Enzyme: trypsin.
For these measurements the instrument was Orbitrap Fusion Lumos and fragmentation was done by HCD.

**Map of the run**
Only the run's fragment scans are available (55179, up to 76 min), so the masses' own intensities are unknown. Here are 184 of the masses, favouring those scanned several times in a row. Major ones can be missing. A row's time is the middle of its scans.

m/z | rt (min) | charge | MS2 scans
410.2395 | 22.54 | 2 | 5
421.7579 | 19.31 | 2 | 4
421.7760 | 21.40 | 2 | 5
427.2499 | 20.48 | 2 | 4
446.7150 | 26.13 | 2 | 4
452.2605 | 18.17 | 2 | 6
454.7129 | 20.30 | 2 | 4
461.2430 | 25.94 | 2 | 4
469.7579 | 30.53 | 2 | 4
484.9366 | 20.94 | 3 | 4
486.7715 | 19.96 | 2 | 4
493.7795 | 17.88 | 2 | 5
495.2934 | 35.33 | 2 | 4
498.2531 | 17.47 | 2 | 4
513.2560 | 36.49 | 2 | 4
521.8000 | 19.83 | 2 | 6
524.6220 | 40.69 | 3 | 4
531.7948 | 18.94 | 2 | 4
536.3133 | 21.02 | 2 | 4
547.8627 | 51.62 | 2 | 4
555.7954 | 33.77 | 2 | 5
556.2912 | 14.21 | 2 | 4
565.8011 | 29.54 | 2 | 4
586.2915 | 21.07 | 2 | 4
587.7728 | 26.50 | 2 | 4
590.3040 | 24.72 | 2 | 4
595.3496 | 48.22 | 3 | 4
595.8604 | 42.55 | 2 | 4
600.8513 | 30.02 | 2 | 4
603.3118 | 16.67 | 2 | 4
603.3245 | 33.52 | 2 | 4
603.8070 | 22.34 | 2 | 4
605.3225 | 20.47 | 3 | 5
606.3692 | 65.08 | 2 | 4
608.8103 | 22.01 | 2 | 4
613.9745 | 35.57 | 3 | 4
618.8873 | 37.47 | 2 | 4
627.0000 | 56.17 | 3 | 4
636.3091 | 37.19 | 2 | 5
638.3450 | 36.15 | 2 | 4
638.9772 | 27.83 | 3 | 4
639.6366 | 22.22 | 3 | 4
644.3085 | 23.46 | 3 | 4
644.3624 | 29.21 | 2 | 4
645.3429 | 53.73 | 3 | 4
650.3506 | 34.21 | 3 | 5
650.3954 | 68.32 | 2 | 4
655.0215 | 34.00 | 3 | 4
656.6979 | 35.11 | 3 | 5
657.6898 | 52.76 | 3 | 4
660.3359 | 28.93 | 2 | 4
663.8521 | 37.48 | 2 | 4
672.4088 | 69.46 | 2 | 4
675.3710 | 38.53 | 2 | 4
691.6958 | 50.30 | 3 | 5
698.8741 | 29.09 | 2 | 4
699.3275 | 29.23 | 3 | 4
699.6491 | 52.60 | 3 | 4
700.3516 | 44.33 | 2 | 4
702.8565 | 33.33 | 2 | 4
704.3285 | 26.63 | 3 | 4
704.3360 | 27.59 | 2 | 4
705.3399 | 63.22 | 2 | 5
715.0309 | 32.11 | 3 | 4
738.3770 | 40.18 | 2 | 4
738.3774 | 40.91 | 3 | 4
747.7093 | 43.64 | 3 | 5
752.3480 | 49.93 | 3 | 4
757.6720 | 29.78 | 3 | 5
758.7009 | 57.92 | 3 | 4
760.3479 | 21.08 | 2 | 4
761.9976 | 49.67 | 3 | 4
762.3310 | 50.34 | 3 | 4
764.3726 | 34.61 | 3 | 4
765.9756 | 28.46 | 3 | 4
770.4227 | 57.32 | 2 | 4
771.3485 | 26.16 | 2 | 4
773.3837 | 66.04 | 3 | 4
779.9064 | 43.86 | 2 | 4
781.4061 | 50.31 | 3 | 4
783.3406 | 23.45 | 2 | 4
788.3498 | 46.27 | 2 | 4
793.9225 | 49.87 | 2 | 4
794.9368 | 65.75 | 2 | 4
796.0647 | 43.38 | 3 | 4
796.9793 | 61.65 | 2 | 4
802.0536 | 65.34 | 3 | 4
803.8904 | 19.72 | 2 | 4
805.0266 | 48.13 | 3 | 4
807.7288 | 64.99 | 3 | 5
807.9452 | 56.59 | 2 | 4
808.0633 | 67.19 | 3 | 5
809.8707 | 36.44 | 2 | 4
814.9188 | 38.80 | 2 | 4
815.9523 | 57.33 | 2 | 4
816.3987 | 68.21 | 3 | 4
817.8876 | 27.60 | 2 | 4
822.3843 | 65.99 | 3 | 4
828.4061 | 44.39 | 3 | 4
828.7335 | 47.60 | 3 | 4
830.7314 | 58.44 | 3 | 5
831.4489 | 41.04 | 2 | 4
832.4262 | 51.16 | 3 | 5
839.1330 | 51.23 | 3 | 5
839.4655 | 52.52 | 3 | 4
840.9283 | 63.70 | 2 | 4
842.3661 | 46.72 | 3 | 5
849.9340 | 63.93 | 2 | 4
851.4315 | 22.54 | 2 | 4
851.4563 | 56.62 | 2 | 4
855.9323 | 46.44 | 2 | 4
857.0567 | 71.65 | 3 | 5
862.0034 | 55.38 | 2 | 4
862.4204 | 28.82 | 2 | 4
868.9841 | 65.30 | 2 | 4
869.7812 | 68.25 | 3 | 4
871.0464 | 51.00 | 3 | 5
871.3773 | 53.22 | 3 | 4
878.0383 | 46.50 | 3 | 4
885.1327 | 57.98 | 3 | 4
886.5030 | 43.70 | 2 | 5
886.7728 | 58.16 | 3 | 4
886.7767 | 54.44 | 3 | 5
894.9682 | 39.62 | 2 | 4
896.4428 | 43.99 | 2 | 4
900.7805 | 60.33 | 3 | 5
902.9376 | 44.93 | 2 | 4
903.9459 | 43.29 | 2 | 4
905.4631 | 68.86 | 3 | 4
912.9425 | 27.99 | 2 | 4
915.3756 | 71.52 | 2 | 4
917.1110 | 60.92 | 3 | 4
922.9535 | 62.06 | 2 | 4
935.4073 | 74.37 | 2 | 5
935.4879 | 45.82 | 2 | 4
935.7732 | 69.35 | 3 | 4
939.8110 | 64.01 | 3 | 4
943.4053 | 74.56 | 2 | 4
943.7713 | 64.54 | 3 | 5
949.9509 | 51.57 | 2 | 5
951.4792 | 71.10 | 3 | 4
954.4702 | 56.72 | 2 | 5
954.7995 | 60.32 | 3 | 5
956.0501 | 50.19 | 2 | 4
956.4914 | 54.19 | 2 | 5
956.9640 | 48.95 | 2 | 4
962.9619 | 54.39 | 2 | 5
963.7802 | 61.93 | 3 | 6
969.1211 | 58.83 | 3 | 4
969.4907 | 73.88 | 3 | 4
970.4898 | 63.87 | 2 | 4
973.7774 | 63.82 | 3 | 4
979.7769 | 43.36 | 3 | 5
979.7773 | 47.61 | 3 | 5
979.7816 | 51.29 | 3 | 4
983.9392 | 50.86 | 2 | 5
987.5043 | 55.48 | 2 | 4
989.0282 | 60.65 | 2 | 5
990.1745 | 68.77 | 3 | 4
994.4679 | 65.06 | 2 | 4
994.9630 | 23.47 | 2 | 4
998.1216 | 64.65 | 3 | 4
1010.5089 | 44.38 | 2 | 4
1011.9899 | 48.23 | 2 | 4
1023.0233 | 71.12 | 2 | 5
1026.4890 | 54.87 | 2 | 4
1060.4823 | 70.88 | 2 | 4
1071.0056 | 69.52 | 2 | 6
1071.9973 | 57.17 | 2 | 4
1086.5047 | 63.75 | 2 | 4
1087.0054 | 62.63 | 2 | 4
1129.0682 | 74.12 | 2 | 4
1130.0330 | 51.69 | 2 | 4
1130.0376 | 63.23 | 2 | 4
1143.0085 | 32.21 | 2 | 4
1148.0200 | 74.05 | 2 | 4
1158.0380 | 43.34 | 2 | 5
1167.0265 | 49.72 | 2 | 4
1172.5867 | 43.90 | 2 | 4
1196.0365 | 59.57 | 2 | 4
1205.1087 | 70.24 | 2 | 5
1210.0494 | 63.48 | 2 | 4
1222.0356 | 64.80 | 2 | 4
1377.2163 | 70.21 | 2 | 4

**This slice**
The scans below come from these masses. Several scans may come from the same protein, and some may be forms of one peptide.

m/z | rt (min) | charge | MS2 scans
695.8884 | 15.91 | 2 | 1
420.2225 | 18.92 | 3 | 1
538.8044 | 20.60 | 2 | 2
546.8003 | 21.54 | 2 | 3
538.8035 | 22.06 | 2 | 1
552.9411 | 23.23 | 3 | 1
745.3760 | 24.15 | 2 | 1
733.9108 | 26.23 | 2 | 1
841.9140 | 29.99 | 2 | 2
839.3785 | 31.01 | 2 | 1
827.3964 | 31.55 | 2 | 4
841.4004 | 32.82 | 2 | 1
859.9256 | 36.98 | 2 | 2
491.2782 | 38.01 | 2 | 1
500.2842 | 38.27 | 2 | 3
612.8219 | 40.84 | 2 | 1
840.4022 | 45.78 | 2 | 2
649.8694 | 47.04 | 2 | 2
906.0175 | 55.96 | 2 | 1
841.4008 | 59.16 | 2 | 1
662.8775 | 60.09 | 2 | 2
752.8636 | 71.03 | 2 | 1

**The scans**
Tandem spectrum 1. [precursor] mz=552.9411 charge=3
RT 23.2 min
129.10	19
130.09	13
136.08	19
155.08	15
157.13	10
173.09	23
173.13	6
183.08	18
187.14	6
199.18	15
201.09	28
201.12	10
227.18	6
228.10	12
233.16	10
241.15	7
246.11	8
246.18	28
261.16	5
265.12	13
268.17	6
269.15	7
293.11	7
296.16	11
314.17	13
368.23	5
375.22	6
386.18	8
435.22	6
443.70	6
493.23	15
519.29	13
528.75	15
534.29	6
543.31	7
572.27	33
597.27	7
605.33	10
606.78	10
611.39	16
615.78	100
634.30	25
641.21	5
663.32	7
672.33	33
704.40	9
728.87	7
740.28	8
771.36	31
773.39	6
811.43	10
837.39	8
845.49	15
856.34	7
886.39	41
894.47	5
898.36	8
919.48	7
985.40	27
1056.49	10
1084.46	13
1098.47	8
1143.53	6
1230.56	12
Possible peptides:
1. EALLSSAVDHGSDEVK (confidence 99%)
Interpreted peaks:
- 615.78: y12^2
- 886.39: y8
- 672.33: y13^2
- 572.27: y11^2
- 771.36: y7
- 201.09: b2
- 246.18: y2
- 634.30: y6
- 173.09: a2
- 129.10: y1-18
- 183.08: b2-18
- 528.75: y10^2
- 199.18: int LL-28
- 493.23: y9^2
- 130.09: y1-17
- 314.17: b3
- 228.10: int SSA-18
- 1230.56: y12
- 296.16: b3-18
- 606.78: y12-18^2
- 1056.49: y10
- 201.12: int LS
- 386.18: y7^2
- 246.11: int SSA
- 728.87: y14^2
- 663.32: y13-18^2
- 1143.53: y11
- 443.70: y8^2
- 173.13: int LS-28
- 227.18: int LL
- 375.22: y3

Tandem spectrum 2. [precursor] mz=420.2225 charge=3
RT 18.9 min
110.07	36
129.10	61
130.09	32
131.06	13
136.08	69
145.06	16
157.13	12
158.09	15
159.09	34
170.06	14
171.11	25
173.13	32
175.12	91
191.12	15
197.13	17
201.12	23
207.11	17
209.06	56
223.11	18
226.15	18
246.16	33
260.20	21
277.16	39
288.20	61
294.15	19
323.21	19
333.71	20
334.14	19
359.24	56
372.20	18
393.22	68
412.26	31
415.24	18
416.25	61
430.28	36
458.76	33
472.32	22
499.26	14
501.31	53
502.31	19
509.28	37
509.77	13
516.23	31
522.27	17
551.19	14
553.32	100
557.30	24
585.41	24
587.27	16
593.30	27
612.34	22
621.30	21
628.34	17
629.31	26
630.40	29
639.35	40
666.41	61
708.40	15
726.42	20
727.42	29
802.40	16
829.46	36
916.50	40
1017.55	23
Possible peptides:
1. SGPTSYLHQIR (confidence 99%)
Interpreted peaks:
- 553.32: y4
- 175.12: y1
- 136.08: imm Y
- 288.20: y2
- 666.41: y5
- 916.50: y7
- 277.16: y4^2
- 509.28: y8^2
- 110.07: imm H
- 829.46: y6
- 458.76: y7^2
- 1017.55: y8
- 333.71: y5^2
- 415.24: y6^2
- 372.20: y9^3
- 145.06: b2
- 158.09: y1-17

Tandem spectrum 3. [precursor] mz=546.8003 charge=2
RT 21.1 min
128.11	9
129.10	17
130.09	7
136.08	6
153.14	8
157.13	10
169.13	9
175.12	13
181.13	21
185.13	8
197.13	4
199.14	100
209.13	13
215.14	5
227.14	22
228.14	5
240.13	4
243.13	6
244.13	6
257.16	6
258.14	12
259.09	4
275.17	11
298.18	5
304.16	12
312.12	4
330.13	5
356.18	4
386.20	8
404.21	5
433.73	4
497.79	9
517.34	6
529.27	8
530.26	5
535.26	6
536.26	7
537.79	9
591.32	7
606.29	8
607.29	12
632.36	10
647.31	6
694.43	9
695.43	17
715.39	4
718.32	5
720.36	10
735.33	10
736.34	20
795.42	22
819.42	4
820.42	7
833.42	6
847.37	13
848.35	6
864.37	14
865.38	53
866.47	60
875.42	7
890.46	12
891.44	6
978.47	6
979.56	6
Possible peptides:
1. (ac)-ALAYDKLEK (confidence 70%)
2. other (confidence 30%)
Interpreted peaks:
- 199.14: a2
- 866.47: y7
- 227.14: b2
- 795.42: y6
- 129.10: y1-18
- 209.13: b2-18
- 258.14: y2-18
- 632.36: y5
- 537.79: p-18^2
- 130.09: y1-17
- 517.34: y4
- 136.08: imm Y
- 979.56: y8
- 298.18: b3
- 433.73: y7^2

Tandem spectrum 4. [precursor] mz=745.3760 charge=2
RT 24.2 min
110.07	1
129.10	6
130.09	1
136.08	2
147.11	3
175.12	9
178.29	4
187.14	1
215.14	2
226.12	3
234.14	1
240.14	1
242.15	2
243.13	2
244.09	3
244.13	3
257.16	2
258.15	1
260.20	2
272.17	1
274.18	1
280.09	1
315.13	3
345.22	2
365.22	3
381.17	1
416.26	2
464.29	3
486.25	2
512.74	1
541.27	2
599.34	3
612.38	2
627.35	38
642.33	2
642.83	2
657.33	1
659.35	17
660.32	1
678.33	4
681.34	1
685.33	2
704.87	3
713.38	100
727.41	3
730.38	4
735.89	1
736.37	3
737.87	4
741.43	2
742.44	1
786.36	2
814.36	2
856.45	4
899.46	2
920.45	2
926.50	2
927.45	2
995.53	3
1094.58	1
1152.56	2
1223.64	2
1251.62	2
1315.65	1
Possible peptides:
1. GDAAVRDELM(ox)AAVR (confidence 99%)
Interpreted peaks:
- 713.38: p-64^2
- 627.35: y12-64^2
- 659.35: y12^2
- 175.12: y1
- 856.45: y8-64
- 244.09: b3
- 736.37: p-18^2
- 315.13: b4
- 741.43: y7-64
- 1152.56: b12-64
- 814.36: b8
- 685.33: b7
- 612.38: y6-64
- 257.16: y2-17
- 899.46: a9
- 1251.62: b13-64
- 920.45: y8
- 345.22: y3
- 927.45: b9
- 416.26: y4
- 1315.65: b13
- 274.18: y2
- 657.33: a7

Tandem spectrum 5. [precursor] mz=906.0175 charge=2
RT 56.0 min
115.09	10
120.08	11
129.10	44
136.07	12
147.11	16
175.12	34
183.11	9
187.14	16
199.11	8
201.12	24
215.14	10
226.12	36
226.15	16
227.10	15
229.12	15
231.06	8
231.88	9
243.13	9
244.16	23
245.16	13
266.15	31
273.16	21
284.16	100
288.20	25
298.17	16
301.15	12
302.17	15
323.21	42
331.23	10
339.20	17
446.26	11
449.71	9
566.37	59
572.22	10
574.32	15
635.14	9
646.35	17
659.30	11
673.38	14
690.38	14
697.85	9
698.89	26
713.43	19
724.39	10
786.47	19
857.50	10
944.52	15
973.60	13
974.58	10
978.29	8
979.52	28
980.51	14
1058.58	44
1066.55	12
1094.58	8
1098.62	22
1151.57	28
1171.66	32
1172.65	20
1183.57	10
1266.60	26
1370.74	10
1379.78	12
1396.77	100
Possible peptides:
1. ISTLPQLNSALVQDLAK (confidence 99%)
Interpreted peaks:
- 284.16: b3-18
- 1396.77: y13
- 1058.58: y10
- 129.10: y1-18
- 1171.66: y11
- 698.89: y13^2
- 201.12: b2
- 786.47: y7
- 339.20: int LPQ
- 147.11: y1
- 574.32: y5
- 302.17: b3
- 944.52: y9
- 690.38: y13-17^2
- 673.38: y6
- 446.26: y4
- 857.50: y8
- 331.23: y3
- 183.11: b2-18

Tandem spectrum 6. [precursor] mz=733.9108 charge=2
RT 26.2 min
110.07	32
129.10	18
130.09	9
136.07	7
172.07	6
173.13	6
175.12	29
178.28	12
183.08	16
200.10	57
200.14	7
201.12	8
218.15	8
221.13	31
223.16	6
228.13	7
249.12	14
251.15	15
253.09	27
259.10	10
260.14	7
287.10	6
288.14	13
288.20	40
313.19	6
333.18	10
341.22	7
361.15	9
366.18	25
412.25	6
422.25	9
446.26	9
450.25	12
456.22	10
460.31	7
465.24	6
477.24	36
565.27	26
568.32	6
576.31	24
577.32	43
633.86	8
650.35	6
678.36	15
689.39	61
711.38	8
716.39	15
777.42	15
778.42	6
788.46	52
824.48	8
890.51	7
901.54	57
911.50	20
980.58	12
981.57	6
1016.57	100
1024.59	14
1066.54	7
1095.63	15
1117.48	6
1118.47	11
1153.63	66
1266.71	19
Possible peptides:
1. SGNIALSLSAHQLR (confidence 90%)
Interpreted peaks:
- 288.20: y2
- 110.07: imm H
- 175.12: y1
- 911.50: y8
- 1095.63: y10
- 1024.59: y9
- 259.10: b3
- 711.38: y6
- 824.48: y7

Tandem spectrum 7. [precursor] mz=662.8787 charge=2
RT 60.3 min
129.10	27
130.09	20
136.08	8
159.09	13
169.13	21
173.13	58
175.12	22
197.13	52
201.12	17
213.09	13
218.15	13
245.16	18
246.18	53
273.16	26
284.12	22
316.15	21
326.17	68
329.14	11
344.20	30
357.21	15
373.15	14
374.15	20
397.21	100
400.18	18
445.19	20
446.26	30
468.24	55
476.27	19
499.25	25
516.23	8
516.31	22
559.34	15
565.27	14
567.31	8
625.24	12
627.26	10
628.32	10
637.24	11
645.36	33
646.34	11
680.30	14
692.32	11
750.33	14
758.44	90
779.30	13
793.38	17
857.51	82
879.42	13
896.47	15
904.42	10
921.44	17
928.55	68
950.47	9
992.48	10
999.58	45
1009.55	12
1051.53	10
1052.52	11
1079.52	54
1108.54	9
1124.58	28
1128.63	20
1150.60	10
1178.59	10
Possible peptides:
1. (+26)-LGEAAVLEIVER (confidence 90%)
Interpreted peaks:
- 397.21: b4
- 758.44: y6
- 857.51: y7
- 326.17: b3
- 928.55: y8
- 468.24: b5
- 197.13: b2
- 999.58: y9
- 645.36: y5
- 175.12: y1
- 516.31: y4
- 169.13: a2
- 1128.63: y10
- 329.14: int GEAA
- 567.31: b6

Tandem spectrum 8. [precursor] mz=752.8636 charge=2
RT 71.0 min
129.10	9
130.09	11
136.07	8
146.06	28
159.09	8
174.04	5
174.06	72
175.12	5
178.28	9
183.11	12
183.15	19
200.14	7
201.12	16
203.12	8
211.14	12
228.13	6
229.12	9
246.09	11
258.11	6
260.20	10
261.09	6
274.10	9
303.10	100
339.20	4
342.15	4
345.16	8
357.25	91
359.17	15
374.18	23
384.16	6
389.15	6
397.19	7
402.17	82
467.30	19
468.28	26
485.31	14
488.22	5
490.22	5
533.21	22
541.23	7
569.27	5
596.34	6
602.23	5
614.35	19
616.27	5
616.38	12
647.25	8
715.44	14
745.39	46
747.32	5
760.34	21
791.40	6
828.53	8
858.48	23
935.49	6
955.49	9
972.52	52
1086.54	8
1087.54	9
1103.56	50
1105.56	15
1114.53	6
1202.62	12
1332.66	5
Possible peptides:
1. (ac)-MEVMNLMEQPIK (confidence 99%)
Interpreted peaks:
- 303.10: b2
- 357.25: y3
- 402.17: b3
- 174.06: b1
- 972.52: y8
- 1103.56: y9
- 745.39: y6
- 146.06: a1
- 468.28: y4-17
- 374.18: a3
- 858.48: y7
- 533.21: b4
- 760.34: b6
- 183.15: int PI-28
- 467.30: y4-18
- 614.35: y5
- 201.12: int EV-28
- 359.17: int MNL
- 485.31: y4
- 1202.62: y10
- 211.14: int PI
- 246.09: int MN
- 130.09: y1-17
- 260.20: y2
- 955.49: y8-17
- 129.10: y1-18
- 229.12: int EV
- 647.25: b5
- 345.16: int VMN
- 200.14: int NL-28
- 228.13: int NL
- 389.15: int MEQ
- 596.34: y5-18
- 384.16: b3-18
- 258.11: int EQ
- 261.09: int ME
- 490.22: int MNLM
- 339.20: int QPI

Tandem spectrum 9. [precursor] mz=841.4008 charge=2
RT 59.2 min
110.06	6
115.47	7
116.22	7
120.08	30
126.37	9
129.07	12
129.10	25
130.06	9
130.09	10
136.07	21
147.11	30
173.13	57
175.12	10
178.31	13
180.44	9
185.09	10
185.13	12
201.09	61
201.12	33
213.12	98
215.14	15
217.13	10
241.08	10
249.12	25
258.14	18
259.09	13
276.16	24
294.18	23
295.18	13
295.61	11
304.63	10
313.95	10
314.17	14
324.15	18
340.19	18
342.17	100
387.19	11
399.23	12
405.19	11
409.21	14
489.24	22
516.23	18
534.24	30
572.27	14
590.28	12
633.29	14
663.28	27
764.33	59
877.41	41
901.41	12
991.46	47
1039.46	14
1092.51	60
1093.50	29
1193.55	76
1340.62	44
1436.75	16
Possible peptides:
1. (fo)-IAEFTTNLTEEEEK (confidence 85%)
2. other (confidence 15%)
Interpreted peaks:
- 342.17: b3
- 213.12: b2
- 1193.55: y10
- 201.09: int AE
- 1092.51: y9
- 764.33: y6
- 991.46: y8
- 1340.62: y11
- 877.41: y7
- 534.24: y4
- 120.08: imm F
- 147.11: y1
- 663.28: y5
- 129.10: y1-18
- 249.12: int FT
- 276.16: y2
- 489.24: b4
- 324.15: b3-18
- 258.14: y2-18
- 516.23: y4-18
- 314.17: a3
- 572.27: b5-18
- 259.09: int EE
- 185.13: a2
- 590.28: b5
- 387.19: y3-18
- 405.19: y3
- 241.08: int EE-18
- 130.09: y1-17

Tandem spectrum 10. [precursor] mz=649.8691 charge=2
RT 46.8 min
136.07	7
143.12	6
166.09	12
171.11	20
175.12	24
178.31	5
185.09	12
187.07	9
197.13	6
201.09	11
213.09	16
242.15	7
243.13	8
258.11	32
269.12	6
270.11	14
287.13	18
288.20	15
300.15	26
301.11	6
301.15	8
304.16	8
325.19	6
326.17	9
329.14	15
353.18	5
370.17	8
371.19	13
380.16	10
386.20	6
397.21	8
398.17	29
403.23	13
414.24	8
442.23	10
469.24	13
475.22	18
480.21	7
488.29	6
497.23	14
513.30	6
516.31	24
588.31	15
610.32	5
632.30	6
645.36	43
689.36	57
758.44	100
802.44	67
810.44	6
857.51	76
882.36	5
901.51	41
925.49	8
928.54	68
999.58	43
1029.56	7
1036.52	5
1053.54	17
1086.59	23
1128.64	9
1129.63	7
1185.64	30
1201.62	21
Compared with scan 7, this peptide measures about 26.02 Da lighter. The peaks in common include scan 7's y1, y4, y5, y6, y7, y8 and y9. Shifted by that mass: scan 7's b2 to 171.11, b3 to 300.15, b4 to 371.19, b5 to 442.23.
Possible peptides:
1. LGEAAVLEIVER (confidence 99%)
Interpreted peaks:
- 758.44: y6
- 857.51: y7
- 928.54: y8
- 999.58: y9
- 645.36: y5
- 258.11: int GEA
- 1185.64: y11
- 300.15: b3
- 175.12: y1
- 516.31: y4
- 171.11: b2
- 287.13: y2-17
- 329.14: int GEAA
- 403.23: y3
- 371.19: b4
- 201.09: int EA
- 442.23: b5
- 187.07: int GE
- 304.16: y2
- 414.24: a5
- 243.13: int LE
- 242.15: int AAV
- 143.12: a2
- 386.20: y3-17
- 353.18: b4-18

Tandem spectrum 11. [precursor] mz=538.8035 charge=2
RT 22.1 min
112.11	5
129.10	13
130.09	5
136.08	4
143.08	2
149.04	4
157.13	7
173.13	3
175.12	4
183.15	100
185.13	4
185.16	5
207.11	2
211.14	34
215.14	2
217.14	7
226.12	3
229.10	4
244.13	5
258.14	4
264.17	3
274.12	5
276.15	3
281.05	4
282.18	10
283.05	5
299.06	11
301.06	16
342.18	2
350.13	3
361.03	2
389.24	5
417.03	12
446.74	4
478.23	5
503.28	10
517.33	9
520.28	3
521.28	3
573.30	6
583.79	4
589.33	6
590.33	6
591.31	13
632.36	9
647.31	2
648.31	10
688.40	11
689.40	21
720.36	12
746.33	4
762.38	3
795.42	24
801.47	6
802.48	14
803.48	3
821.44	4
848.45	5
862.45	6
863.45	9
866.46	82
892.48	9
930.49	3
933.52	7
Possible peptides: unidentified

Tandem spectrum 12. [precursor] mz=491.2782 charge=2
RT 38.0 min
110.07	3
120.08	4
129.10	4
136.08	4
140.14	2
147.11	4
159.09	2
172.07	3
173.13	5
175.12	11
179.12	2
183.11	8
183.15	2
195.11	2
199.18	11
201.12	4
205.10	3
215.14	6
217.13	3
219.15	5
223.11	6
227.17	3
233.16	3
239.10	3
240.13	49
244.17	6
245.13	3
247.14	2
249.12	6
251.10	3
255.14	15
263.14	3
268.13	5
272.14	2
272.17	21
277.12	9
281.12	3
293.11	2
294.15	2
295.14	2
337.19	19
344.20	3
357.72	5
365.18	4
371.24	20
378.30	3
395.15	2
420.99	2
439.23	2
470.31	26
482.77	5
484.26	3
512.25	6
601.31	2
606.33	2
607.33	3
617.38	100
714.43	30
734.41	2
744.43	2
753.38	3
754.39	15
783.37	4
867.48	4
Possible peptides:
1. GD(-h2o)LPFVVPR (confidence 85%)
2. other (confidence 15%)
Interpreted peaks:
- 617.38: y5
- 240.13: a3
- 714.43: y6
- 470.31: y4
- 272.17: y2
- 371.24: y3
- 337.19: a4
- 255.14: y2-17
- 175.12: y1
- 512.25: b5
- 357.72: y6^2
- 219.15: int FV-28
- 268.13: b3
- 482.77: p-17^2
- 365.18: b4
- 120.08: imm F
- 484.26: a5
- 344.20: int PFV
- 217.13: int PF-28
- 245.13: int PF
- 247.14: int FV

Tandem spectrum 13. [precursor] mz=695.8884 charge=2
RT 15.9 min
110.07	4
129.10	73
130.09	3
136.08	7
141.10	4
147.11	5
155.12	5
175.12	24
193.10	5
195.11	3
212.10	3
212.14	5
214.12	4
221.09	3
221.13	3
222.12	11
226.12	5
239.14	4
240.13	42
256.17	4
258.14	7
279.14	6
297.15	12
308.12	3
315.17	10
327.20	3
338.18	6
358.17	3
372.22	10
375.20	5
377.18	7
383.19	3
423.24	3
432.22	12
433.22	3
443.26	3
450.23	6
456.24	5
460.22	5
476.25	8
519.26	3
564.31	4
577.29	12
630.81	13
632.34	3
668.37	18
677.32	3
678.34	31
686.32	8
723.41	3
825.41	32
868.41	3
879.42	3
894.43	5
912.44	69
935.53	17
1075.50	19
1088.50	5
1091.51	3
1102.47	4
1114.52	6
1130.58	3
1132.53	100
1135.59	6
Possible peptides:
1. (+26)-TKAEPAVPQAPQK (confidence 30%)
2. other (confidence 70%)
Interpreted peaks:
- 129.10: y1-18
- 668.37: y6
- 935.53: y9
- 372.22: y3
- 258.14: y2-17
- 456.24: b4
- 147.11: y1
- 239.14: b2-17
- 256.17: b2
- 327.20: b3
- 723.41: b7
- 443.26: y4
- 130.09: y1-17

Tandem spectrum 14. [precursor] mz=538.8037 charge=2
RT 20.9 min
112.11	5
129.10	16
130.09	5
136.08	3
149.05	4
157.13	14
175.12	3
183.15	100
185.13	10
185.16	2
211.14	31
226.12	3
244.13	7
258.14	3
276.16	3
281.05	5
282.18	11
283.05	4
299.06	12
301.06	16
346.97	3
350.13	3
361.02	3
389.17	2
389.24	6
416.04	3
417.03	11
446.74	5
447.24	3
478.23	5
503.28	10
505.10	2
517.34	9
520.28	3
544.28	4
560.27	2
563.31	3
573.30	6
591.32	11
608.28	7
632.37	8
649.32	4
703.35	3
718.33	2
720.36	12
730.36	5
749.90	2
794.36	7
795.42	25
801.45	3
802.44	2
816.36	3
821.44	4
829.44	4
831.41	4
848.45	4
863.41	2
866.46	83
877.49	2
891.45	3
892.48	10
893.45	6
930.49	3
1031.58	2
Possible peptides: not identified

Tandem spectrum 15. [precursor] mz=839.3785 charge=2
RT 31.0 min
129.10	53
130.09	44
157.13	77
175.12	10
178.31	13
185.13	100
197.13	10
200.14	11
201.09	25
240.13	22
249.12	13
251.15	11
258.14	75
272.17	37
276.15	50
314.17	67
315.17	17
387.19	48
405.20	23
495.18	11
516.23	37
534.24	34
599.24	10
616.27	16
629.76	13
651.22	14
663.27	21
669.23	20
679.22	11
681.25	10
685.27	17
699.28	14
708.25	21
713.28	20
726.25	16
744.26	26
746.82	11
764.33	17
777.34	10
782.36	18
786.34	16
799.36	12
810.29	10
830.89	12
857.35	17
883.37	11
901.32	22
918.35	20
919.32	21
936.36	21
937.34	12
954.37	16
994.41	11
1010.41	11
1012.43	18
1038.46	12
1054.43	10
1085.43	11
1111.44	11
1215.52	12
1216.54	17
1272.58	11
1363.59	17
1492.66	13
Possible peptides: no confident match

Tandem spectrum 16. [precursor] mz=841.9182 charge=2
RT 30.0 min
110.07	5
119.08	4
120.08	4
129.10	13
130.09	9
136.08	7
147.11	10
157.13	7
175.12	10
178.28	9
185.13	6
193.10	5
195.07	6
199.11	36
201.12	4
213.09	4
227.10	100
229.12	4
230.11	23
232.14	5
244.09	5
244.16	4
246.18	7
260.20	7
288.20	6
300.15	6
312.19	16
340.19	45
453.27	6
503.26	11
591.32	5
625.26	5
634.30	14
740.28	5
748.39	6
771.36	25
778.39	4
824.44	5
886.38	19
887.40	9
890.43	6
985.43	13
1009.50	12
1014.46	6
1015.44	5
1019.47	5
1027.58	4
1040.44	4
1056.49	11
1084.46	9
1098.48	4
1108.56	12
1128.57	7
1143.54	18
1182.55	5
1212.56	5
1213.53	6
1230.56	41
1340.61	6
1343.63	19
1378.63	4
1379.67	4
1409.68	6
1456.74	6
Compared with scan 1, the neutral mass is about 26.02 Da heavier. Recurring here: scan 1's y2, y6, y7, y8, y10, y11 and y12. Shifted by that mass: that scan's b2 to 227.10, b3 to 340.19.
Possible peptides:
1. (+26)-EALLSSAVDHGSDEVK (confidence 90%)
Interpreted peaks:
- 227.10: b2
- 340.19: b3
- 1230.56: y12
- 199.11: a2
- 771.36: y7
- 886.38: y8
- 1343.63: y13
- 1143.54: y11
- 312.19: a3
- 634.30: y6
- 129.10: y1-18
- 1056.49: y10
- 147.11: y1
- 130.09: y1-17
- 157.13: int AL-28
- 246.18: y2
- 185.13: int AL
- 1213.53: y12-17
- 453.27: b4
- 1456.74: y14
- 1212.56: y12-18
- 110.07: imm H
- 201.12: int LS
- 229.12: int EV

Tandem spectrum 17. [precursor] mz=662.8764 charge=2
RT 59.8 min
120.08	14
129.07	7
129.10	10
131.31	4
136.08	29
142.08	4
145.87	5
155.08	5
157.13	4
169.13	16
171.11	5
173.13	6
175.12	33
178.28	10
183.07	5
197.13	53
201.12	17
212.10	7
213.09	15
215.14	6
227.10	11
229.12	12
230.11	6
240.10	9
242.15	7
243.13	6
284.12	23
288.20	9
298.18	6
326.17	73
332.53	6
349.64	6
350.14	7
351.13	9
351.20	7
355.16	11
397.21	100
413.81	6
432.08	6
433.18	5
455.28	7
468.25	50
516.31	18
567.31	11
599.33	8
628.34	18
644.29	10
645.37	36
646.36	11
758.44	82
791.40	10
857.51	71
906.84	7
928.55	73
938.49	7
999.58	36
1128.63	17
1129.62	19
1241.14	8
The same precursor as scan 7. The peaks in common include that scan's b6, y1, y4, y6, y7, y8, y9 and y10.
Possible peptides:
1. (+26)-LGEAAVLEIVER (confidence 90%)
Interpreted peaks:
- 397.21: b4
- 758.44: y6
- 928.55: y8
- 326.17: b3
- 857.51: y7
- 197.13: b2
- 468.25: b5
- 999.58: y9
- 175.12: y1
- 516.31: y4
- 201.12: int VE-28
- 1128.63: y10
- 169.13: a2
- 229.12: int VE
- 567.31: b6
- 242.15: int AAV
- 215.14: int LE-28
- 243.13: int LE
- 298.18: a3
- 171.11: int AV

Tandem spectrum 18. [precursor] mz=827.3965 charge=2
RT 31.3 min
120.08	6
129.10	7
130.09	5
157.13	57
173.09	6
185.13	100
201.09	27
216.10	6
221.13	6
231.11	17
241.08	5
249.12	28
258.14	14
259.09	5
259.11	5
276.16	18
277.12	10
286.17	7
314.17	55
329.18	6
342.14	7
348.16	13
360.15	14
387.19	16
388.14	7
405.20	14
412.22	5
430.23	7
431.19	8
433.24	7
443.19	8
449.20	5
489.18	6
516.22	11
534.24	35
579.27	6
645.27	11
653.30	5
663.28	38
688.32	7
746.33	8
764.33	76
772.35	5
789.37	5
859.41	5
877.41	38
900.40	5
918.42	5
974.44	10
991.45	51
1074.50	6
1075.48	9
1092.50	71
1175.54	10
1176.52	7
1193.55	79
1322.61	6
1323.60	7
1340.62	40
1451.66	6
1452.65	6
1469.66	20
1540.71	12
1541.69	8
Compared with scan 9, the neutral mass is about 28.01 Da lighter. Recurring here: that scan's y4, y5, y6, y7, y8, y9, y10 and y11.
Possible peptides:
1. IAEFTTNLTEEEEK (confidence 99%)
Interpreted peaks:
- 185.13: b2
- 1193.55: y10
- 764.33: y6
- 1092.50: y9
- 157.13: a2
- 314.17: b3
- 991.45: y8
- 1340.62: y11
- 877.41: y7
- 663.28: y5
- 534.24: y4
- 249.12: int FT
- 201.09: int AE
- 1469.66: y12
- 276.16: y2
- 231.11: int FT-18
- 387.19: y3-18
- 258.14: y2-18
- 405.20: y3
- 348.16: int AEF
- 1540.71: y13
- 516.22: y4-18
- 645.27: y5-18
- 974.44: y8-17
- 277.12: int EF
- 1175.54: y10-18
- 1075.48: y9-17
- 746.33: y6-18
- 1323.60: y11-17
- 388.14: int EEE
- 430.23: int TTNL
- 129.10: y1-18
- 1176.52: y10-17
- 286.17: a3
- 216.10: int TN
- 1322.61: y11-18
- 173.09: int AE-28
- 1452.65: y12-17
- 1074.50: y9-18
- 1451.66: y12-18
- 221.13: int FT-28
- 329.18: int TNL
- 489.18: int TEEE
- 120.08: imm F
- 859.41: y7-18
- 259.09: int EE
- 259.11: int EF-18
- 241.08: int EE-18
- 130.09: y1-17
- 449.20: int AEFT

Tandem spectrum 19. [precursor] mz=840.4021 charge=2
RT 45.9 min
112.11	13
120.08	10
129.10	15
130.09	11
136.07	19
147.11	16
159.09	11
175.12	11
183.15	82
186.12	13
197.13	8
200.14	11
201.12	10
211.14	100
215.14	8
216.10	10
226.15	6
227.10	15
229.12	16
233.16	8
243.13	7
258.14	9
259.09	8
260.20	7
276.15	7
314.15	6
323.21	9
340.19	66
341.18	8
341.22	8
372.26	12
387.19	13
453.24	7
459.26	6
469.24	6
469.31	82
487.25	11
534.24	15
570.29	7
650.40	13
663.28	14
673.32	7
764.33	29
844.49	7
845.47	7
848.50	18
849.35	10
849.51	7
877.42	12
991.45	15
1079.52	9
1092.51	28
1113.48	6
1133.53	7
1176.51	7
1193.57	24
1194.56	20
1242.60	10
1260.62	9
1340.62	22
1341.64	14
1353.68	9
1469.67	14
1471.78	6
Against scan 18, the neutral mass is about 26.01 Da heavier. Recurring here: that scan's y5, y6, y7, y8, y9, y10, y11 and y12. Moved by the same mass: that scan's b2 to 211.14, b3 to 340.19.
Possible peptides:
1. (+26)-IAEFTTNLTEEEEK (confidence 80%)
2. other (confidence 20%)
Interpreted peaks:
- 211.14: b2
- 183.15: a2
- 340.19: b3
- 764.33: y6
- 1092.51: y9
- 1193.57: y10
- 1340.62: y11
- 147.11: y1
- 534.24: y4
- 991.45: y8
- 129.10: y1-18
- 663.28: y5
- 1469.67: y12
- 387.19: y3-18
- 112.11: a1
- 877.42: y7
- 487.25: b4
- 130.09: y1-17
- 216.10: int TN
- 120.08: imm F
- 258.14: y2-18
- 197.13: int LT-18
- 215.14: int LT
- 259.09: int EE
- 570.29: b5-18
- 276.15: y2
- 1176.51: y10-17
- 469.24: b4-18
- 459.26: a4

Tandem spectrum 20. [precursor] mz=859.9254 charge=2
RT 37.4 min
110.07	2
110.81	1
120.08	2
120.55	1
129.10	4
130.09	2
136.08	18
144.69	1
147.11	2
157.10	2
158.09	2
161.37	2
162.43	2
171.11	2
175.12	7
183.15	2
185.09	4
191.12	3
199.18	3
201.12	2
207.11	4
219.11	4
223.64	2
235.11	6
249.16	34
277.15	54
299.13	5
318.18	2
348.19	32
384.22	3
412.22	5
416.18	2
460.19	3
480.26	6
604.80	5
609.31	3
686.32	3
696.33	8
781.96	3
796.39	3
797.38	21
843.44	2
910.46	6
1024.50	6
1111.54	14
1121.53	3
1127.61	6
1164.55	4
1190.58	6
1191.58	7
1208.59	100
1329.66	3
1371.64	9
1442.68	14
Possible peptides:
1. IYAYPSNITSETGFR (confidence 99%)
Interpreted peaks:
- 1208.59: y11
- 277.15: b2
- 249.16: a2
- 348.19: b3
- 797.38: y7
- 136.08: imm Y
- 1442.68: y13
- 1111.54: y10
- 1371.64: y12
- 696.33: y6
- 175.12: y1
- 1191.58: y11-17
- 1024.50: y9
- 235.11: int YA
- 480.26: y4
- 910.46: y8
- 1190.58: y11-18
- 299.13: int PSN
- 604.80: y11^2
- 412.22: int PSNI
- 185.09: int PS
- 207.11: int YA-28
- 609.31: y5
- 686.32: y12^2
- 157.10: int PS-28
- 158.09: y1-17
- 120.08: imm F

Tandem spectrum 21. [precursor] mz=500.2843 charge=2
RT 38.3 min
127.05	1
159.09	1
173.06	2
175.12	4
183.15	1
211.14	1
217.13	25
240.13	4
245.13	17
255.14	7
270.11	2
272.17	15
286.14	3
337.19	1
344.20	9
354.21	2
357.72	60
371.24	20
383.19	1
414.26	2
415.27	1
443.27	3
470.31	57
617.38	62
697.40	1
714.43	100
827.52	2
Relative to scan 12, this peptide measures about 18.01 Da heavier. Shared peaks include scan 12's y1, y2, y3, y4, y5, y6 and y6^2. Moved by the same mass: that scan's b3 to 286.14, b4 to 383.19.
Possible peptides:
1. GDLPFVVPR (confidence 99%)
Interpreted peaks:
- 714.43: y6
- 617.38: y5
- 357.72: y6^2
- 470.31: y4
- 217.13: int PF-28
- 371.24: y3
- 245.13: int PF
- 272.17: y2
- 344.20: int PFV
- 255.14: y2-17
- 175.12: y1
- 286.14: b3
- 443.27: int PFVV
- 173.06: b2
- 414.26: y7^2
- 827.52: y7
- 354.21: y3-17
- 697.40: y6-17
- 383.19: b4
- 211.14: int LP
- 183.15: int LP-28

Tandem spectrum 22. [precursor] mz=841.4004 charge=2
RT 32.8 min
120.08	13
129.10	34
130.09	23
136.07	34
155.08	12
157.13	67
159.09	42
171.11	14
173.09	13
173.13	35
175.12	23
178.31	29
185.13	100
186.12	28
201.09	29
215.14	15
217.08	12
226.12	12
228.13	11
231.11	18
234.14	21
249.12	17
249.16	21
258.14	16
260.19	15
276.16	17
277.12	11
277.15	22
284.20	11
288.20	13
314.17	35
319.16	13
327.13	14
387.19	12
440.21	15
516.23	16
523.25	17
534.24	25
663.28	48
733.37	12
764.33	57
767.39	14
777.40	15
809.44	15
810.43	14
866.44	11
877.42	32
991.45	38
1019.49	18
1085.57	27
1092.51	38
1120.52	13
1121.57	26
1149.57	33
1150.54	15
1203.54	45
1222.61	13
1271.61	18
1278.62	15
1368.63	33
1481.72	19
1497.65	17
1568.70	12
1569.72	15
Same precursor as scan 9, but 26 min earlier. A modification may sit on another residue here, which would move the fragments between the two sites. Shared peaks include scan 9's y2, y4, y5, y6, y7 and y9.
Possible peptides:
1. IAEFT(fo)TNLTEEEEK (confidence 90%)
Interpreted peaks:
- 185.13: b2
- 157.13: a2
- 764.33: y6
- 663.28: y5
- 1203.54: y10-18
- 1092.51: y9
- 314.17: b3
- 129.10: y1-18
- 1368.63: y11
- 877.42: y7
- 201.09: int AE
- 534.24: y4
- 130.09: y1-17
- 1497.65: y12
- 276.16: y2
- 249.12: int EF-28
- 516.23: y4-18
- 258.14: y2-18
- 215.14: int LT
- 120.08: imm F
- 173.09: int AE-28
- 387.19: y3-18
- 1568.70: y13
- 277.12: int EF
- 228.13: int NL

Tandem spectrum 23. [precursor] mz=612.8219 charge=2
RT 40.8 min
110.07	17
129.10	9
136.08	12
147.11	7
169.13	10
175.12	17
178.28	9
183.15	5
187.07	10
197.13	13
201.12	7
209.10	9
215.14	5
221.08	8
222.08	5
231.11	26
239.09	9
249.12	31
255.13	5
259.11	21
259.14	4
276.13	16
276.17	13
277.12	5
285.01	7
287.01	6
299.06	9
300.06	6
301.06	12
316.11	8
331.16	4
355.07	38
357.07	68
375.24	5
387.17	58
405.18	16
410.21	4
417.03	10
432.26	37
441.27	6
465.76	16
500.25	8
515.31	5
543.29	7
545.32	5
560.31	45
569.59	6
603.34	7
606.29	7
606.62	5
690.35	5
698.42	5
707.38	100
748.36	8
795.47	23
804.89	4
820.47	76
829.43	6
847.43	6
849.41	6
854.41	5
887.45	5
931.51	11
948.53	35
Possible peptides:
1. EFQLFQGVTR (confidence 99%)
Interpreted peaks:
- 707.38: y6
- 820.47: y7
- 387.17: b3-18
- 560.31: y5
- 432.26: y4
- 948.53: y8
- 249.12: a2
- 259.11: b2-18
- 175.12: y1
- 276.13: int FQ
- 465.76: y8-18^2
- 405.18: b3
- 276.17: y2
- 500.25: b4-18
- 543.29: y5-17
- 201.12: int VT
- 375.24: y3
- 690.35: y6-17
- 277.12: b2
- 259.14: y2-17

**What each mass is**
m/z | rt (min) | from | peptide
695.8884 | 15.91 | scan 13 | (+26)-TKAEPAVPQAPQK (only a guess)
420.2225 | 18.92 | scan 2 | SGPTSYLHQIR
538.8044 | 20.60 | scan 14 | unknown
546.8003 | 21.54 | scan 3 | (ac)-ALAYDKLEK (uncertain)
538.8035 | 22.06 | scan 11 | unknown
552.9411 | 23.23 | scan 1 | EALLSSAVDHGSDEVK
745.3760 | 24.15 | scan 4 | GDAAVRDELM(ox)AAVR
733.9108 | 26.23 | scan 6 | SGNIALSLSAHQLR
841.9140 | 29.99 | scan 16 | (+26)-EALLSSAVDHGSDEVK
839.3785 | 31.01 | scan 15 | unknown
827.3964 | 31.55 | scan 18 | IAEFTTNLTEEEEK
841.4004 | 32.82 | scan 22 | IAEFT(fo)TNLTEEEEK
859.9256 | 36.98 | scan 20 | IYAYPSNITSETGFR
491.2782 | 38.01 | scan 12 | GD(-h2o)LPFVVPR
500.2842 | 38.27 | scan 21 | GDLPFVVPR
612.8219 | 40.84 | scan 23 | EFQLFQGVTR
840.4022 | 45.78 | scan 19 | (+26)-IAEFTTNLTEEEEK (uncertain)
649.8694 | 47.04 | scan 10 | LGEAAVLEIVER
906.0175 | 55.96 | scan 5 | ISTLPQLNSALVQDLAK
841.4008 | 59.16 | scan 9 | (fo)-IAEFTTNLTEEEEK
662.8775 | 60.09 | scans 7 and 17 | (+26)-LGEAAVLEIVER
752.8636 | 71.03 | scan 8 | (ac)-MEVMNLMEQPIK